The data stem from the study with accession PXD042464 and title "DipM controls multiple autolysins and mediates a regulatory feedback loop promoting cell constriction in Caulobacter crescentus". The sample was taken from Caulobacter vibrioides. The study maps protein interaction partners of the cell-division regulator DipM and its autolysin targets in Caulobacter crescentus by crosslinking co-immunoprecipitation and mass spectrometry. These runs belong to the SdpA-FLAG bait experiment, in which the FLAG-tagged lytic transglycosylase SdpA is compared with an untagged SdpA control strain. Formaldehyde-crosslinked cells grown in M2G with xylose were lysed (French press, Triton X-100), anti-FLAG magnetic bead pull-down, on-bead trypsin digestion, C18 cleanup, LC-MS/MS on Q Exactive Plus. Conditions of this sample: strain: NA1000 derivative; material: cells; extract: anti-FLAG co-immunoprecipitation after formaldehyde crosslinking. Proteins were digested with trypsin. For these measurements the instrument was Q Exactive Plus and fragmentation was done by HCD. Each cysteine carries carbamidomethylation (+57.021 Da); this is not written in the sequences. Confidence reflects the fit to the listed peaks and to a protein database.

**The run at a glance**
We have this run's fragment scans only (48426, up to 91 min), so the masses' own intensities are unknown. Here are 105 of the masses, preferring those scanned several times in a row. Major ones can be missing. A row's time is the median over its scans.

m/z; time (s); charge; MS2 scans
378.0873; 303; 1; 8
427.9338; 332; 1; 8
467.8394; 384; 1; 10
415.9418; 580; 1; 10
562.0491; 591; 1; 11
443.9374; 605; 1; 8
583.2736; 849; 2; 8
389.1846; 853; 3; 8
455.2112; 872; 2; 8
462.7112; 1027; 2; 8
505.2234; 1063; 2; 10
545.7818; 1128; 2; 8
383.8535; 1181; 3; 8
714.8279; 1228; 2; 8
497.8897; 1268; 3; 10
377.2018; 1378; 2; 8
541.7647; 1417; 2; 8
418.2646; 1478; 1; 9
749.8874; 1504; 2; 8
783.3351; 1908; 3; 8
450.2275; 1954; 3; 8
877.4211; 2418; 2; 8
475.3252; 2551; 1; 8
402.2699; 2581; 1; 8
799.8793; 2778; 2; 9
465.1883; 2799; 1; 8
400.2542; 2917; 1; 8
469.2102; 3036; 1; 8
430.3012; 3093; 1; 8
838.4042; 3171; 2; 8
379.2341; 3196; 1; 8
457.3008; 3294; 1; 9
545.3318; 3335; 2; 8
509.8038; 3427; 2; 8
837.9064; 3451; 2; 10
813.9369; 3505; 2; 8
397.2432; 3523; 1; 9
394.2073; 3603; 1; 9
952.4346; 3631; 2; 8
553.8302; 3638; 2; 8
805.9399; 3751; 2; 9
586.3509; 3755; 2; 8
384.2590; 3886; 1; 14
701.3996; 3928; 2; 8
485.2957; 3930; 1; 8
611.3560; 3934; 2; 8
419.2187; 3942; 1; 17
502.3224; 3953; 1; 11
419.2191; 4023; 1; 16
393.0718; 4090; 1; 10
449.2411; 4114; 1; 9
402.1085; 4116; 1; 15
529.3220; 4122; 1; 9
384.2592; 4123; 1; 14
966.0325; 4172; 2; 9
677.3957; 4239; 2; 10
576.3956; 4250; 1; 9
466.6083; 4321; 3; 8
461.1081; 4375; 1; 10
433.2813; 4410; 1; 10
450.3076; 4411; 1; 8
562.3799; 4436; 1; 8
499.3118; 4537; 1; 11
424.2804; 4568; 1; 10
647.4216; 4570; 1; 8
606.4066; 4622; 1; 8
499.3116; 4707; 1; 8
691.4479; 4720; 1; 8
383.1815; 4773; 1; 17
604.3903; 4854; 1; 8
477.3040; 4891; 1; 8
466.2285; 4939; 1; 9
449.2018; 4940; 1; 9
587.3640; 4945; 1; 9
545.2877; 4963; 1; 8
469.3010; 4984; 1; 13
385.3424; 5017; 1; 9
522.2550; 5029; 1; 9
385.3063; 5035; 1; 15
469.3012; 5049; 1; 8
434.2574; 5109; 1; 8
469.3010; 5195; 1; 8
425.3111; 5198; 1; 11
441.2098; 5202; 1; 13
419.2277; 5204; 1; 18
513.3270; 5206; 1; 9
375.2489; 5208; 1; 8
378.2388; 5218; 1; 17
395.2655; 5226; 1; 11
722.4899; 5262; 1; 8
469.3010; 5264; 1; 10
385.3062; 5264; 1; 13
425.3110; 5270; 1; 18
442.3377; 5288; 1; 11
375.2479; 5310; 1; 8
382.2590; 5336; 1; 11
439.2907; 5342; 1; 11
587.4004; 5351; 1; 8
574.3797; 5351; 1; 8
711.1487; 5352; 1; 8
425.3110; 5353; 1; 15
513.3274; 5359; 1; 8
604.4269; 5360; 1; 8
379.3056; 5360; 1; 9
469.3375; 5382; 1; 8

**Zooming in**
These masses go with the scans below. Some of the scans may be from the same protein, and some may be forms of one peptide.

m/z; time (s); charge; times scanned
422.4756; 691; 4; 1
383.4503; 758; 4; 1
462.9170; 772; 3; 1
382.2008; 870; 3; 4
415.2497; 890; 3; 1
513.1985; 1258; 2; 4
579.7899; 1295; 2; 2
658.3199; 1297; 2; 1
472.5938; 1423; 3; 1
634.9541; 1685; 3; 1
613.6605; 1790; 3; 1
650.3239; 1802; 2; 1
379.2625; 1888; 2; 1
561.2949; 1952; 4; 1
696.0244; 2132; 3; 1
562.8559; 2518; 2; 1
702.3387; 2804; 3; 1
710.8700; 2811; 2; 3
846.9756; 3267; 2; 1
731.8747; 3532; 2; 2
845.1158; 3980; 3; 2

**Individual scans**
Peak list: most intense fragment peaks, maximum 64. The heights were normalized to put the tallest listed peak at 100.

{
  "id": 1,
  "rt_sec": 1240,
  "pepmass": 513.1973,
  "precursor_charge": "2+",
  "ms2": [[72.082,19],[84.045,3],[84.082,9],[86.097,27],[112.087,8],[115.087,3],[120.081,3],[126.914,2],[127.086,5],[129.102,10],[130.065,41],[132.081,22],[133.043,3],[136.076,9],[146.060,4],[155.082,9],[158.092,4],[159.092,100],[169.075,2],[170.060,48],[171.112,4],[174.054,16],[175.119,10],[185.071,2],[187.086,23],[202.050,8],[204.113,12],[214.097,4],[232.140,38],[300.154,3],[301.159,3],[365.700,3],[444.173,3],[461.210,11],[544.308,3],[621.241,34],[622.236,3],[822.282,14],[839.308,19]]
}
Sequence: unidentified

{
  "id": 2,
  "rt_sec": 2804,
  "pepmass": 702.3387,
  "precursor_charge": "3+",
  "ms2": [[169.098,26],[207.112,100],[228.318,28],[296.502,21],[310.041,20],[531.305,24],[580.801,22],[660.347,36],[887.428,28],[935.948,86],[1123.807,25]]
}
Sequence: SFPAYESYKESGVEWLGR
Confidence: fairly confident
Source protein: Type I restriction-modification system specificity subunit (CCNA_00657, A0A0H3C7H7)
Labelled peaks: {"y4": 531.305, "y5": 660.347, "y10^2+": 580.801, "y15^2+": 887.428, "y16^2+": 935.948, "a2": 207.112, "int. PA": 169.098}

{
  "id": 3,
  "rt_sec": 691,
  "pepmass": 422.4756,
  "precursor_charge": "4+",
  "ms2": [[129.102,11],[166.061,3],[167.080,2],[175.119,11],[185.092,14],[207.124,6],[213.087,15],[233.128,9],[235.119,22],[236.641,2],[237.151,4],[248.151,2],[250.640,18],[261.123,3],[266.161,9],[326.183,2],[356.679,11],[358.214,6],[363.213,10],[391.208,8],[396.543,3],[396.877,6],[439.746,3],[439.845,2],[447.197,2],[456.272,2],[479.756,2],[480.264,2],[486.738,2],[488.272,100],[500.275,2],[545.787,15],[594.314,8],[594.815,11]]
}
Sequence: HKPHPDPYLEAARR
Confidence: confident
Source protein: Phosphatase/phosphohexomutase family protein (CCNA_02181, A0A0H3C8E9)
Labelled peaks: {"y1": 175.119, "y4^2+": 237.151, "y6^2+": 358.214, "y7^2+": 439.746, "y8^2+": 488.272, "y9^2+": 545.787, "y10^2+": 594.314, "y10^3+": 396.543, "b2": 266.161, "b3": 363.213, "b4": 500.275, "b4^2+": 250.640, "b6^2+": 356.679, "b8^2+": 486.738, "y4-NH3": 456.272, "y8-NH3^2+": 479.756, "b2-H2O": 248.151, "int. PD-CO": 185.092, "int. PH-CO": 207.124, "int. PD": 213.087, "int. PY-CO": 233.128, "int. PH": 235.119, "int. PY": 261.123, "int. PHPD": 447.197, "y10^2+ isotope": 594.815}

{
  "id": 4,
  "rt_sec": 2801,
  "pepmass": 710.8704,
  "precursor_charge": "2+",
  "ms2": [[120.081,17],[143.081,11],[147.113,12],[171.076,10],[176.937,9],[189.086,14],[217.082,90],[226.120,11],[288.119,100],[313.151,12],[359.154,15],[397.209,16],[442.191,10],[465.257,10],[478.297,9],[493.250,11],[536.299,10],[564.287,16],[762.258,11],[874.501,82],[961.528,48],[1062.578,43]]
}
Sequence: TDAATSPALDFIAK
Confidence: confident
Source protein: Glutaredoxin (CCNA_02591, A0A0H3CA63)
Labelled peaks: {"y1": 147.113, "y4": 478.297, "y8": 874.501, "y9": 961.528, "y10": 1062.578, "b2": 217.082, "b3": 288.119, "b4": 359.154, "b5-H2O": 442.191, "a2": 189.086, "int. AA": 143.081, "int. PALD": 397.209, "imm F": 120.081}

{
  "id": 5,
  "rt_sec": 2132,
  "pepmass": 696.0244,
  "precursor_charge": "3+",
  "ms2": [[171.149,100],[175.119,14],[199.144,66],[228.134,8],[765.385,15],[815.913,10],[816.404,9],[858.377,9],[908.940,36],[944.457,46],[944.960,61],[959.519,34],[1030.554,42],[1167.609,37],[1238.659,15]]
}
Sequence: VVAGETAGYAHAAEISEAAIR
Confidence: fairly confident
Source protein: Zn-dependent protease TldD (CCNA_03522, A0A0H3CDI5)
Labelled peaks: {"y1": 175.119, "y9": 959.519, "y10": 1030.554, "y11": 1167.609, "y12": 1238.659, "y15^2+": 765.385, "y16^2+": 815.913, "y18^2+": 908.940, "y19^2+": 944.457, "b2": 199.144, "a2": 171.149, "int. VAG": 228.134, "y19^2+ isotope": 944.960}

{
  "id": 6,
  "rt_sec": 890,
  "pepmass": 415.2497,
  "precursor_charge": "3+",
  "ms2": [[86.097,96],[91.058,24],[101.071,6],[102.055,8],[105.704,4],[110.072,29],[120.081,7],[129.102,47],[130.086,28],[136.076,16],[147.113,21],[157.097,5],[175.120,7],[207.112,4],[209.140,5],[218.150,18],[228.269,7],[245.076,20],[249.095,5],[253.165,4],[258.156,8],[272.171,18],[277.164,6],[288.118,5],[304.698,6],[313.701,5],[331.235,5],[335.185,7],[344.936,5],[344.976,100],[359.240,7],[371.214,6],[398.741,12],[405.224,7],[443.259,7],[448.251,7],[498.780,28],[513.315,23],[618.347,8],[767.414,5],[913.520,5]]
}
Sequence: IRDKIDTAIAK
Confidence: confident
Source protein: 3-amino-5-hydroxybenzoic acid synthase family (CCNA_03726, A0A0H3CCY7)
Labelled peaks: {"y1": 147.113, "y2": 218.150, "y3": 331.235, "y6": 618.347, "b4": 513.315, "b5^2+": 313.701, "b6^2+": 371.214, "b8": 913.520, "y1-H2O": 129.102, "y1-NH3": 130.086, "b2-NH3": 253.165, "b5-H2O^2+": 304.698, "b8-H2O^2+": 448.251, "int. DTA": 288.118, "imm L/I": 86.097}

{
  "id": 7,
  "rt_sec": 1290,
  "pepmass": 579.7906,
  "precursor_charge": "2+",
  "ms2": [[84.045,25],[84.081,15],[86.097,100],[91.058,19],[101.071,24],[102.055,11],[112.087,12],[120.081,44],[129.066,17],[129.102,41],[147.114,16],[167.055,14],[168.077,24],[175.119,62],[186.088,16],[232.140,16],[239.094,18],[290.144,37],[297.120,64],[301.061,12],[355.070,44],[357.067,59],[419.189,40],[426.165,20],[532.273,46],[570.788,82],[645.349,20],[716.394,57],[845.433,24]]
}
Sequence: QGQEALLEDR
Confidence: confident
Source protein: Transcription-repair-coupling factor (mfd, A0A0H3C9F5)
Labelled peaks: {"y1": 175.119, "y2": 290.144, "y3": 419.189, "y4": 532.273, "y5": 645.349, "y6": 716.394, "y7": 845.433, "b2": 186.088, "b2-H2O": 168.077, "b3-NH3": 297.120, "b4-NH3": 426.165, "a1": 101.071, "precursor-H2O^2+": 570.788, "imm E-H2O": 84.045, "imm L/I": 86.097, "imm E": 102.055, "imm R-NH3": 112.087}

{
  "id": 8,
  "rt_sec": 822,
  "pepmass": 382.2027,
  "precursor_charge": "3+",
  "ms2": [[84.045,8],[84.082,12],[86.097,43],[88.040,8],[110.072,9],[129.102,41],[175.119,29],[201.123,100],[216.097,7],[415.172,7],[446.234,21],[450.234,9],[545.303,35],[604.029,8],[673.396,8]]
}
Sequence: DLNEKVEAAR
Confidence: confident
Source protein: Multifunctional fatty acid oxidation complex subunit alpha FadJ (fadJ, A0A0H3CEI3)
Labelled peaks: {"y1": 175.119, "y4": 446.234, "y5": 545.303, "y6": 673.396, "a1": 88.040, "a2": 201.123, "imm E-H2O": 84.045, "imm K-NH3": 84.082, "imm L/I": 86.097}

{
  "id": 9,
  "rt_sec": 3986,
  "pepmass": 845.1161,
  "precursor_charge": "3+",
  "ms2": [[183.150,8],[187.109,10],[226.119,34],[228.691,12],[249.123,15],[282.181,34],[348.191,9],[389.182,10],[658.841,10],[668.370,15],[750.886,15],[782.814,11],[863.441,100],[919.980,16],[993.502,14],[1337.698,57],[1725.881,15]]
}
Sequence: VSLFTFLPQYPTDKVEPEVAPR
Confidence: fairly confident
Source protein: Uncharacterized protein (CCNA_01154, A0A0H3C7F4)
Labelled peaks: {"y6": 668.370, "y12": 1337.698, "y13^2+": 750.886, "y15": 1725.881, "y15^2+": 863.441, "y16^2+": 919.980, "y17^2+": 993.502, "b2": 187.109, "b3-H2O": 282.181, "int. PQ": 226.119, "int. FT": 249.123, "int. SLF": 348.191, "int. PQY": 389.182}

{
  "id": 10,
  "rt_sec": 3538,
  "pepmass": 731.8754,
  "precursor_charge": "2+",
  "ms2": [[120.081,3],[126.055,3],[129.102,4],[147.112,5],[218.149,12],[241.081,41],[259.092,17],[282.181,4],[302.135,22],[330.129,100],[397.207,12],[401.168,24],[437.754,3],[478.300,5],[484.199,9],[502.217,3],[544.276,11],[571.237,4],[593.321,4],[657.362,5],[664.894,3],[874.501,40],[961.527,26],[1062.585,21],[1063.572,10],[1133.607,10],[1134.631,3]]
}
Compared with scan 4, this peptide measures about 42.01 Da heavier. Recurring here: that scan's y1, y4, y8, y9 and y10. Shifted by that mass: scan 4's b2 to 259.092, b3 to 330.129, b4 to 401.168.
Sequence: (ac)-TDAATSPALDFIAK
Confidence: confident
Source protein: Glutaredoxin (CCNA_02591, A0A0H3CA63)
Labelled peaks: {"y1": 147.112, "y2": 218.149, "y4": 478.300, "y5": 593.321, "y8": 874.501, "y8^2+": 437.754, "y9": 961.527, "y10": 1062.585, "y11": 1133.607, "b2": 259.092, "b3": 330.129, "b4": 401.168, "b5": 502.217, "y1-H2O": 129.102, "b2-H2O": 241.081, "b5-H2O": 484.199, "b6-H2O": 571.237, "a3": 302.135, "int. PAL": 282.181, "int. PALD": 397.207, "int. PALDF": 544.276, "int. PALDFI": 657.362, "imm F": 120.081}

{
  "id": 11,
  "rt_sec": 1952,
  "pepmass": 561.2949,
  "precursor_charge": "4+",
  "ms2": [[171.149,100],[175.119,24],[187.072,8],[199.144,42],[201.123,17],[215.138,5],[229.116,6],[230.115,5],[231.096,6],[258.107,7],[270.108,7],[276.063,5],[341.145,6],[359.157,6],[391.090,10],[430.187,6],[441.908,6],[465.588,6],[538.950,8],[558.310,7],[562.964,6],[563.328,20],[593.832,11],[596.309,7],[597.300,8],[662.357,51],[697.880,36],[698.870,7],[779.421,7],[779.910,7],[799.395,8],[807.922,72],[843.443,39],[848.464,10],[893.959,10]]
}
Compared with scan 5, the neutral mass is about 156.10 Da heavier. Recurring here: that scan's b2 and y1. Moved by the same mass, divided by the ion's charge: that scan's y15^2+ to 843.443 (y16^2+ here), y16^2+ to 893.959 (y17^2+ here).
Sequence: VVAGETAGYAHAAEISEAAIRR
Confidence: fairly confident
Source protein: Zn-dependent protease TldD (CCNA_03522, A0A0H3CDI5)
Labelled peaks: {"y1": 175.119, "y10^2+": 558.310, "y11^2+": 593.832, "y12^2+": 662.357, "y12^3+": 441.908, "y13^2+": 697.880, "y13^3+": 465.588, "y14^2+": 779.421, "y15^2+": 807.922, "y15^3+": 538.950, "y16^2+": 843.443, "y17^2+": 893.959, "y17^3+": 596.309, "b2": 199.144, "y15-NH3^2+": 799.395, "a2": 171.149, "int. GE": 187.072, "int. IS": 201.123, "int. TAG": 230.115, "int. ET": 231.096, "int. AGE": 258.107, "int. AGET": 359.157}

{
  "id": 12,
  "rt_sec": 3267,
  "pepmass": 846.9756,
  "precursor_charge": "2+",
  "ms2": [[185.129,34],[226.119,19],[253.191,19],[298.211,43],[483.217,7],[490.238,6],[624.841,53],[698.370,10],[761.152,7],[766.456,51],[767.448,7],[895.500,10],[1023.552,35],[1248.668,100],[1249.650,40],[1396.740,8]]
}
Sequence: IAIFPQGAEPGIINPR
Confidence: fairly confident
Source protein: Type I restriction-modification system specificity subunit (CCNA_00657, A0A0H3C7H7)
Labelled peaks: {"y7": 766.456, "y8": 895.500, "y10": 1023.552, "y12": 1248.668, "y12^2+": 624.841, "y13^2+": 698.370, "b2": 185.129, "b3": 298.211, "int. PQ": 226.119, "int. PQGAE": 483.217}

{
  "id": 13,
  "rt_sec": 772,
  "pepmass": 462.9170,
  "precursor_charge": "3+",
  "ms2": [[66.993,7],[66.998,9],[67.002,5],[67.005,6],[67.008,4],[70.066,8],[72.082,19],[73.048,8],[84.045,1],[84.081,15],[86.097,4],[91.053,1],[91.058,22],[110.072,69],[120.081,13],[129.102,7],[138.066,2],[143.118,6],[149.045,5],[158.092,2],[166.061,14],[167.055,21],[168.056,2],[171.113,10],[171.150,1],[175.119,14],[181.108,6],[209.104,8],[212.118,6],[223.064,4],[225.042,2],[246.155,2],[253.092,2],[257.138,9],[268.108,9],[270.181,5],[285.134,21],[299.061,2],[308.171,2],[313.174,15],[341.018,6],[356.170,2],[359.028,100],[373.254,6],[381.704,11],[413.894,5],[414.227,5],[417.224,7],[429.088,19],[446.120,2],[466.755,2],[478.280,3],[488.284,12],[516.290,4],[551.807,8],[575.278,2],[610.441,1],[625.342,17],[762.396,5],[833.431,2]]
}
Sequence: FHAVVAHHDVVR
Confidence: confident
Source protein: Phosphatase/phosphohexomutase family protein (CCNA_02181, A0A0H3C8E9)
Labelled peaks: {"y1": 175.119, "y3": 373.254, "y4": 488.284, "y7": 833.431, "y7^2+": 417.224, "y8^2+": 466.755, "y9^2+": 516.290, "y10^2+": 551.807, "y11^3+": 413.894, "b2": 285.134, "b3": 356.170, "b6": 625.342, "b6^2+": 313.174, "b7": 762.396, "b7^2+": 381.704, "y1-NH3": 158.092, "a2": 257.138, "int. AV-CO": 143.118, "int. AV": 171.113, "int. HA-CO": 181.108, "int. HA": 209.104, "int. HD": 253.092, "int. AVV": 270.181, "int. HAV": 308.171, "imm V": 72.082, "imm H": 110.072, "imm F": 120.081, "y11^3+ isotope": 414.227}

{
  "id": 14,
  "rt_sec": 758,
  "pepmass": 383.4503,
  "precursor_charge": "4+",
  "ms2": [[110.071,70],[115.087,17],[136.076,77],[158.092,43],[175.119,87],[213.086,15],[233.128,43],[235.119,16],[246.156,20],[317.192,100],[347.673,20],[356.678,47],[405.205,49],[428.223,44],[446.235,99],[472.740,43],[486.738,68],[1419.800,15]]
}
Against scan 3, the neutral mass is about 156.10 Da lighter. Recurring here: scan 3's b6^2+, b8^2+ and y1.
Sequence: HKPHPDPYLEAAR
Confidence: confident
Source protein: Phosphatase/phosphohexomutase family protein (CCNA_02181, A0A0H3C8E9)
Labelled peaks: {"y1": 175.119, "y2": 246.156, "y3": 317.192, "y4": 446.235, "b6^2+": 356.678, "b7^2+": 405.205, "b8^2+": 486.738, "y1-NH3": 158.092, "y4-H2O": 428.223, "b6-H2O^2+": 347.673, "int. PD": 213.086, "int. PH": 235.119, "imm H": 110.071, "imm Y": 136.076}

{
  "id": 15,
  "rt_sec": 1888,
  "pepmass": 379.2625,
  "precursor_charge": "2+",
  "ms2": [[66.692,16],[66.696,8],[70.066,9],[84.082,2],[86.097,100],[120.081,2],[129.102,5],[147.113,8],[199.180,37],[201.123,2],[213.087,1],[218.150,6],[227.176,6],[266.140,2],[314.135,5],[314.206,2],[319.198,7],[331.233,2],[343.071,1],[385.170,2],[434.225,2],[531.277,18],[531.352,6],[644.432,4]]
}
Sequence: ILTVLAK
Confidence: confident
Source protein: Transcription-repair-coupling factor (mfd, A0A0H3C9F5)
Labelled peaks: {"y1": 147.113, "y2": 218.150, "y3": 331.233, "y5": 531.352, "y6": 644.432, "b2": 227.176, "y1-H2O": 129.102, "y2-NH3": 201.123, "y3-NH3": 314.206, "a2": 199.180, "imm K-NH3": 84.082, "imm L/I": 86.097}

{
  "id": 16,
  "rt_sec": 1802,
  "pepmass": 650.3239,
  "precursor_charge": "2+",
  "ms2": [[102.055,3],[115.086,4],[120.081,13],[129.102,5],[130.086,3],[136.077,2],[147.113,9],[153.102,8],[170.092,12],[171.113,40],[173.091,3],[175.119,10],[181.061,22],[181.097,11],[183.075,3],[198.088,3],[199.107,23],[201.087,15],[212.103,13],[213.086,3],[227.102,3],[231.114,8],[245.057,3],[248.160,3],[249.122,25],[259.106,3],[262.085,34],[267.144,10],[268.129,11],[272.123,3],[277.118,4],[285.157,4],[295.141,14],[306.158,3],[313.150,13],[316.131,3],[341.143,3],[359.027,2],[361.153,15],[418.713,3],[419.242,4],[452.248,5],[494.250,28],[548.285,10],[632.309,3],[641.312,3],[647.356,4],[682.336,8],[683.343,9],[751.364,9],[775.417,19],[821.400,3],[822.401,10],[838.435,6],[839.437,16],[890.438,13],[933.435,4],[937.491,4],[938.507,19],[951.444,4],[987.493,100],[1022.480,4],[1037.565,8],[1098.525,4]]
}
Sequence: GGPTPDQVEIMR
Confidence: confident
Source protein: Phosphatase (CCNA_00973, A0A0H3C6T6)
Labelled peaks: {"y1": 175.119, "y2": 306.158, "y3": 419.242, "y4": 548.285, "y5": 647.356, "y6": 775.417, "y7": 890.438, "y8": 987.493, "y8^2+": 494.250, "b3": 212.103, "b4": 313.150, "b4-H2O": 295.141, "a4": 285.157, "precursor-H2O^2+": 641.312, "int. PDQ": 341.143, "int. PDQVEI": 682.336, "imm E": 102.055}

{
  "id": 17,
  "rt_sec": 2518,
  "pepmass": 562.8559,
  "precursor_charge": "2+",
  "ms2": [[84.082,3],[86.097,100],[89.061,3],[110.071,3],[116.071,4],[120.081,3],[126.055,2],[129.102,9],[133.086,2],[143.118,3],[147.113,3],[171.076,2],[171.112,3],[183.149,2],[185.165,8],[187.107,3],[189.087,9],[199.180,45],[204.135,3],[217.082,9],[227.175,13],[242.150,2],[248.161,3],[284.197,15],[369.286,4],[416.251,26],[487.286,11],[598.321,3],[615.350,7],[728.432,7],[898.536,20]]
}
Sequence: LIGLIQAPATK
Confidence: confident
Source protein: Large ribosomal subunit protein uL10 (rplJ, B8GZW1)
Labelled peaks: {"y1": 147.113, "y2": 248.161, "y4": 416.251, "y5": 487.286, "y6": 615.350, "y7": 728.432, "y9": 898.536, "b2": 227.175, "b3": 284.197, "y1-H2O": 129.102, "y6-NH3": 598.321, "a2": 199.180, "int. IG-CO": 143.118, "int. IG": 171.112, "int. IQ": 242.150, "imm K-NH3": 84.082, "imm L/I": 86.097}

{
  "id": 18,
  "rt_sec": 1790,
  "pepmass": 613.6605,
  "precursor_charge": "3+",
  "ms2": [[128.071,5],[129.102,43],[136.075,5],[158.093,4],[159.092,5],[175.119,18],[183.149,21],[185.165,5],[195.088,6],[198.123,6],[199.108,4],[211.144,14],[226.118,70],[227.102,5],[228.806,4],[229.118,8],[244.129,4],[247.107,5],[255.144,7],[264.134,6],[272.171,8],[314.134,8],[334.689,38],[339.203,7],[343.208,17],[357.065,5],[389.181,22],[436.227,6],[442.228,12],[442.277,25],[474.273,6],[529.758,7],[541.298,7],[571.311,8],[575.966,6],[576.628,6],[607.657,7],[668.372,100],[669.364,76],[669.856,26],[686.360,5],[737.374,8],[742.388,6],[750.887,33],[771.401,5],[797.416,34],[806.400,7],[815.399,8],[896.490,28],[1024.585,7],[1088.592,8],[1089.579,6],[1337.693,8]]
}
Compared with scan 9, the neutral mass is about 694.37 Da lighter. Shared peaks include that scan's y6, y12 and y13^2+.
Sequence: LPQYPTDKVEPEVAPR
Confidence: confident
Source protein: Uncharacterized protein (CCNA_01154, A0A0H3C7F4)
Labelled peaks: {"y1": 175.119, "y2": 272.171, "y3": 343.208, "y4": 442.277, "y5": 571.311, "y6": 668.372, "y6^2+": 334.689, "y7": 797.416, "y8": 896.490, "y9": 1024.585, "y12": 1337.693, "y12^2+": 669.364, "y13^2+": 750.887, "y15^3+": 575.966, "b2": 211.144, "b3": 339.203, "b7": 815.399, "y1-NH3": 158.093, "y2-NH3": 255.144, "y14-NH3^2+": 806.400, "a2": 183.149, "precursor-H2O^3+": 607.657, "int. PQ-CO": 198.123, "int. PT": 199.108, "int. PQ": 226.118, "int. EP": 227.102, "int. VE": 229.118, "int. DK": 244.129, "int. PTD": 314.134, "int. PQY": 389.181, "int. PTDK": 442.228, "int. PTDKV": 541.298, "imm Y": 136.075}

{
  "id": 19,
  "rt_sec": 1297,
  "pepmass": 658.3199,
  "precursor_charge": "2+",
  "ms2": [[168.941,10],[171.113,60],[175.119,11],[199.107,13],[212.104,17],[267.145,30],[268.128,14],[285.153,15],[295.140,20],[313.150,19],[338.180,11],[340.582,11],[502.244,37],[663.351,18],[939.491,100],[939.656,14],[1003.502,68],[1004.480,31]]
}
Relative to scan 16, the neutral mass is about 15.99 Da heavier. Shared peaks include that scan's b3, b4 and y1. Shifted by that mass, divided by the ion's charge: scan 16's y5 to 663.351, y8 to 1003.502, y8^2+ to 502.244.
Sequence: GGPTPDQVEIM(ox)R
Confidence: fairly confident
Source protein: Phosphatase (CCNA_00973, A0A0H3C6T6)
Labelled peaks: {"y1": 175.119, "y5": 663.351, "y8": 1003.502, "y8^2+": 502.244, "b3": 212.104, "b4": 313.150, "y8-CH4SO": 939.491, "b4-H2O": 295.140}

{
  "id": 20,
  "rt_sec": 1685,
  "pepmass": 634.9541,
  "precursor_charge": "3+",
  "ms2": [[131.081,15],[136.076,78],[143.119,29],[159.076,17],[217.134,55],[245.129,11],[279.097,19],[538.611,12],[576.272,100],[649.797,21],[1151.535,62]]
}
Sequence: SAYDAPFPDESYKEGAR
Confidence: tentative
Source protein: Haloalkane dehalogenase (dhmA, B8H3S9), if the peptide is right
Labelled peaks: {"y10": 1151.535, "y10^2+": 576.272, "y11^2+": 649.797, "b2": 159.076, "a2": 131.081, "int. PF-CO": 217.134, "int. PF": 245.129, "int. YD": 279.097, "imm Y": 136.076}

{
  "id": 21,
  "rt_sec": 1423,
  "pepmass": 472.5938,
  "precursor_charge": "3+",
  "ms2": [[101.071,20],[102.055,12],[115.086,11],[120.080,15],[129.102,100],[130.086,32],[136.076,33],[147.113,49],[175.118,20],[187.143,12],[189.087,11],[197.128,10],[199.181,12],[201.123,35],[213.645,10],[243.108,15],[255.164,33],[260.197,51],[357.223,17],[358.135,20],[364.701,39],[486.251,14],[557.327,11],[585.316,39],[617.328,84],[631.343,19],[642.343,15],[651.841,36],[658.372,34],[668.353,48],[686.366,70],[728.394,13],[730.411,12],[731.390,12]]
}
Sequence: LSRPMTINQDLK
Confidence: confident
Source protein: Type I restriction-modification system specificity subunit (CCNA_00657, A0A0H3C7H7)
Labelled peaks: {"y1": 147.113, "y2": 260.197, "y5": 617.328, "y6": 730.411, "y11^2+": 651.841, "b2": 201.123, "b3": 357.223, "b5": 585.316, "b6": 686.366, "y1-H2O": 129.102, "y1-NH3": 130.086, "y4-NH3": 486.251, "b6-H2O": 668.353, "a6": 658.372, "int. NQ": 243.108, "int. NQD": 358.135, "imm Q": 101.071}

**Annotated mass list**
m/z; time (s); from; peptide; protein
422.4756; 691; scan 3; HKPHPDPYLEAARR; Phosphatase/phosphohexomutase family protein (A0A0H3C8E9)
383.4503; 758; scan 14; HKPHPDPYLEAAR; Phosphatase/phosphohexomutase family protein (A0A0H3C8E9)
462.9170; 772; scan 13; FHAVVAHHDVVR; Phosphatase/phosphohexomutase family protein (A0A0H3C8E9)
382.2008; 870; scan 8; DLNEKVEAAR; fadJ
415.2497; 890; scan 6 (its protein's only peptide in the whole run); IRDKIDTAIAK; 3-amino-5-hydroxybenzoic acid synthase family (A0A0H3CCY7) (rests on one peptide)
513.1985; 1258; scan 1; no label; -
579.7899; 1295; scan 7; QGQEALLEDR; mfd
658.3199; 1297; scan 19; GGPTPDQVEIM(ox)R; Phosphatase (A0A0H3C6T6)
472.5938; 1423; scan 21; LSRPMTINQDLK; Type I restriction-modification system specificity subunit (A0A0H3C7H7)
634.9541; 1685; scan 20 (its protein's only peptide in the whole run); SAYDAPFPDESYKEGAR (uncertain); dhmA, if the peptide is right (rests on one peptide)
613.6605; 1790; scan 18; LPQYPTDKVEPEVAPR; Uncharacterized protein (A0A0H3C7F4)
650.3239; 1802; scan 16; GGPTPDQVEIMR; Phosphatase (A0A0H3C6T6)
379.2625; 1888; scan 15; ILTVLAK; mfd
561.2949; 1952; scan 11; VVAGETAGYAHAAEISEAAIRR; Zn-dependent protease TldD (A0A0H3CDI5)
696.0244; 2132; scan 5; VVAGETAGYAHAAEISEAAIR; Zn-dependent protease TldD (A0A0H3CDI5)
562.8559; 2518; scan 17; LIGLIQAPATK; rplJ
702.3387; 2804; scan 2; SFPAYESYKESGVEWLGR; Type I restriction-modification system specificity subunit (A0A0H3C7H7)
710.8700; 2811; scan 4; TDAATSPALDFIAK; Glutaredoxin (A0A0H3CA63)
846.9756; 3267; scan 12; IAIFPQGAEPGIINPR; Type I restriction-modification system specificity subunit (A0A0H3C7H7)
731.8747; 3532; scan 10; (ac)-TDAATSPALDFIAK; Glutaredoxin (A0A0H3CA63)
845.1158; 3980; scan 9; VSLFTFLPQYPTDKVEPEVAPR; Uncharacterized protein (A0A0H3C7F4)

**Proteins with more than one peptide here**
- Scans 2, 12 and 21: 3 peptides of Type I restriction-modification system specificity subunit (CCNA_00657, A0A0H3C7H7). These scans cover residues 2-19, 109-120 and 321-336 of its 450 residues.
- Scans 3, 13 and 14: 3 peptides of Phosphatase/phosphohexomutase family protein (CCNA_02181, A0A0H3C8E9). These scans cover residues 133-158 of its 221 residues.
- Scans 5 and 11: 2 peptides of Zn-dependent protease TldD (CCNA_03522, A0A0H3CDI5). These scans cover residues 71-92 of its 478 residues.
- Scans 7 and 15: 2 peptides of Transcription-repair-coupling factor (mfd, A0A0H3C9F5). These scans cover residues 996-1005 and 1145-1151 of its 1155 residues.
- Scans 9 and 18: 2 peptides of Uncharacterized protein (CCNA_01154, A0A0H3C7F4). These scans cover residues 2-23 of its 229 residues.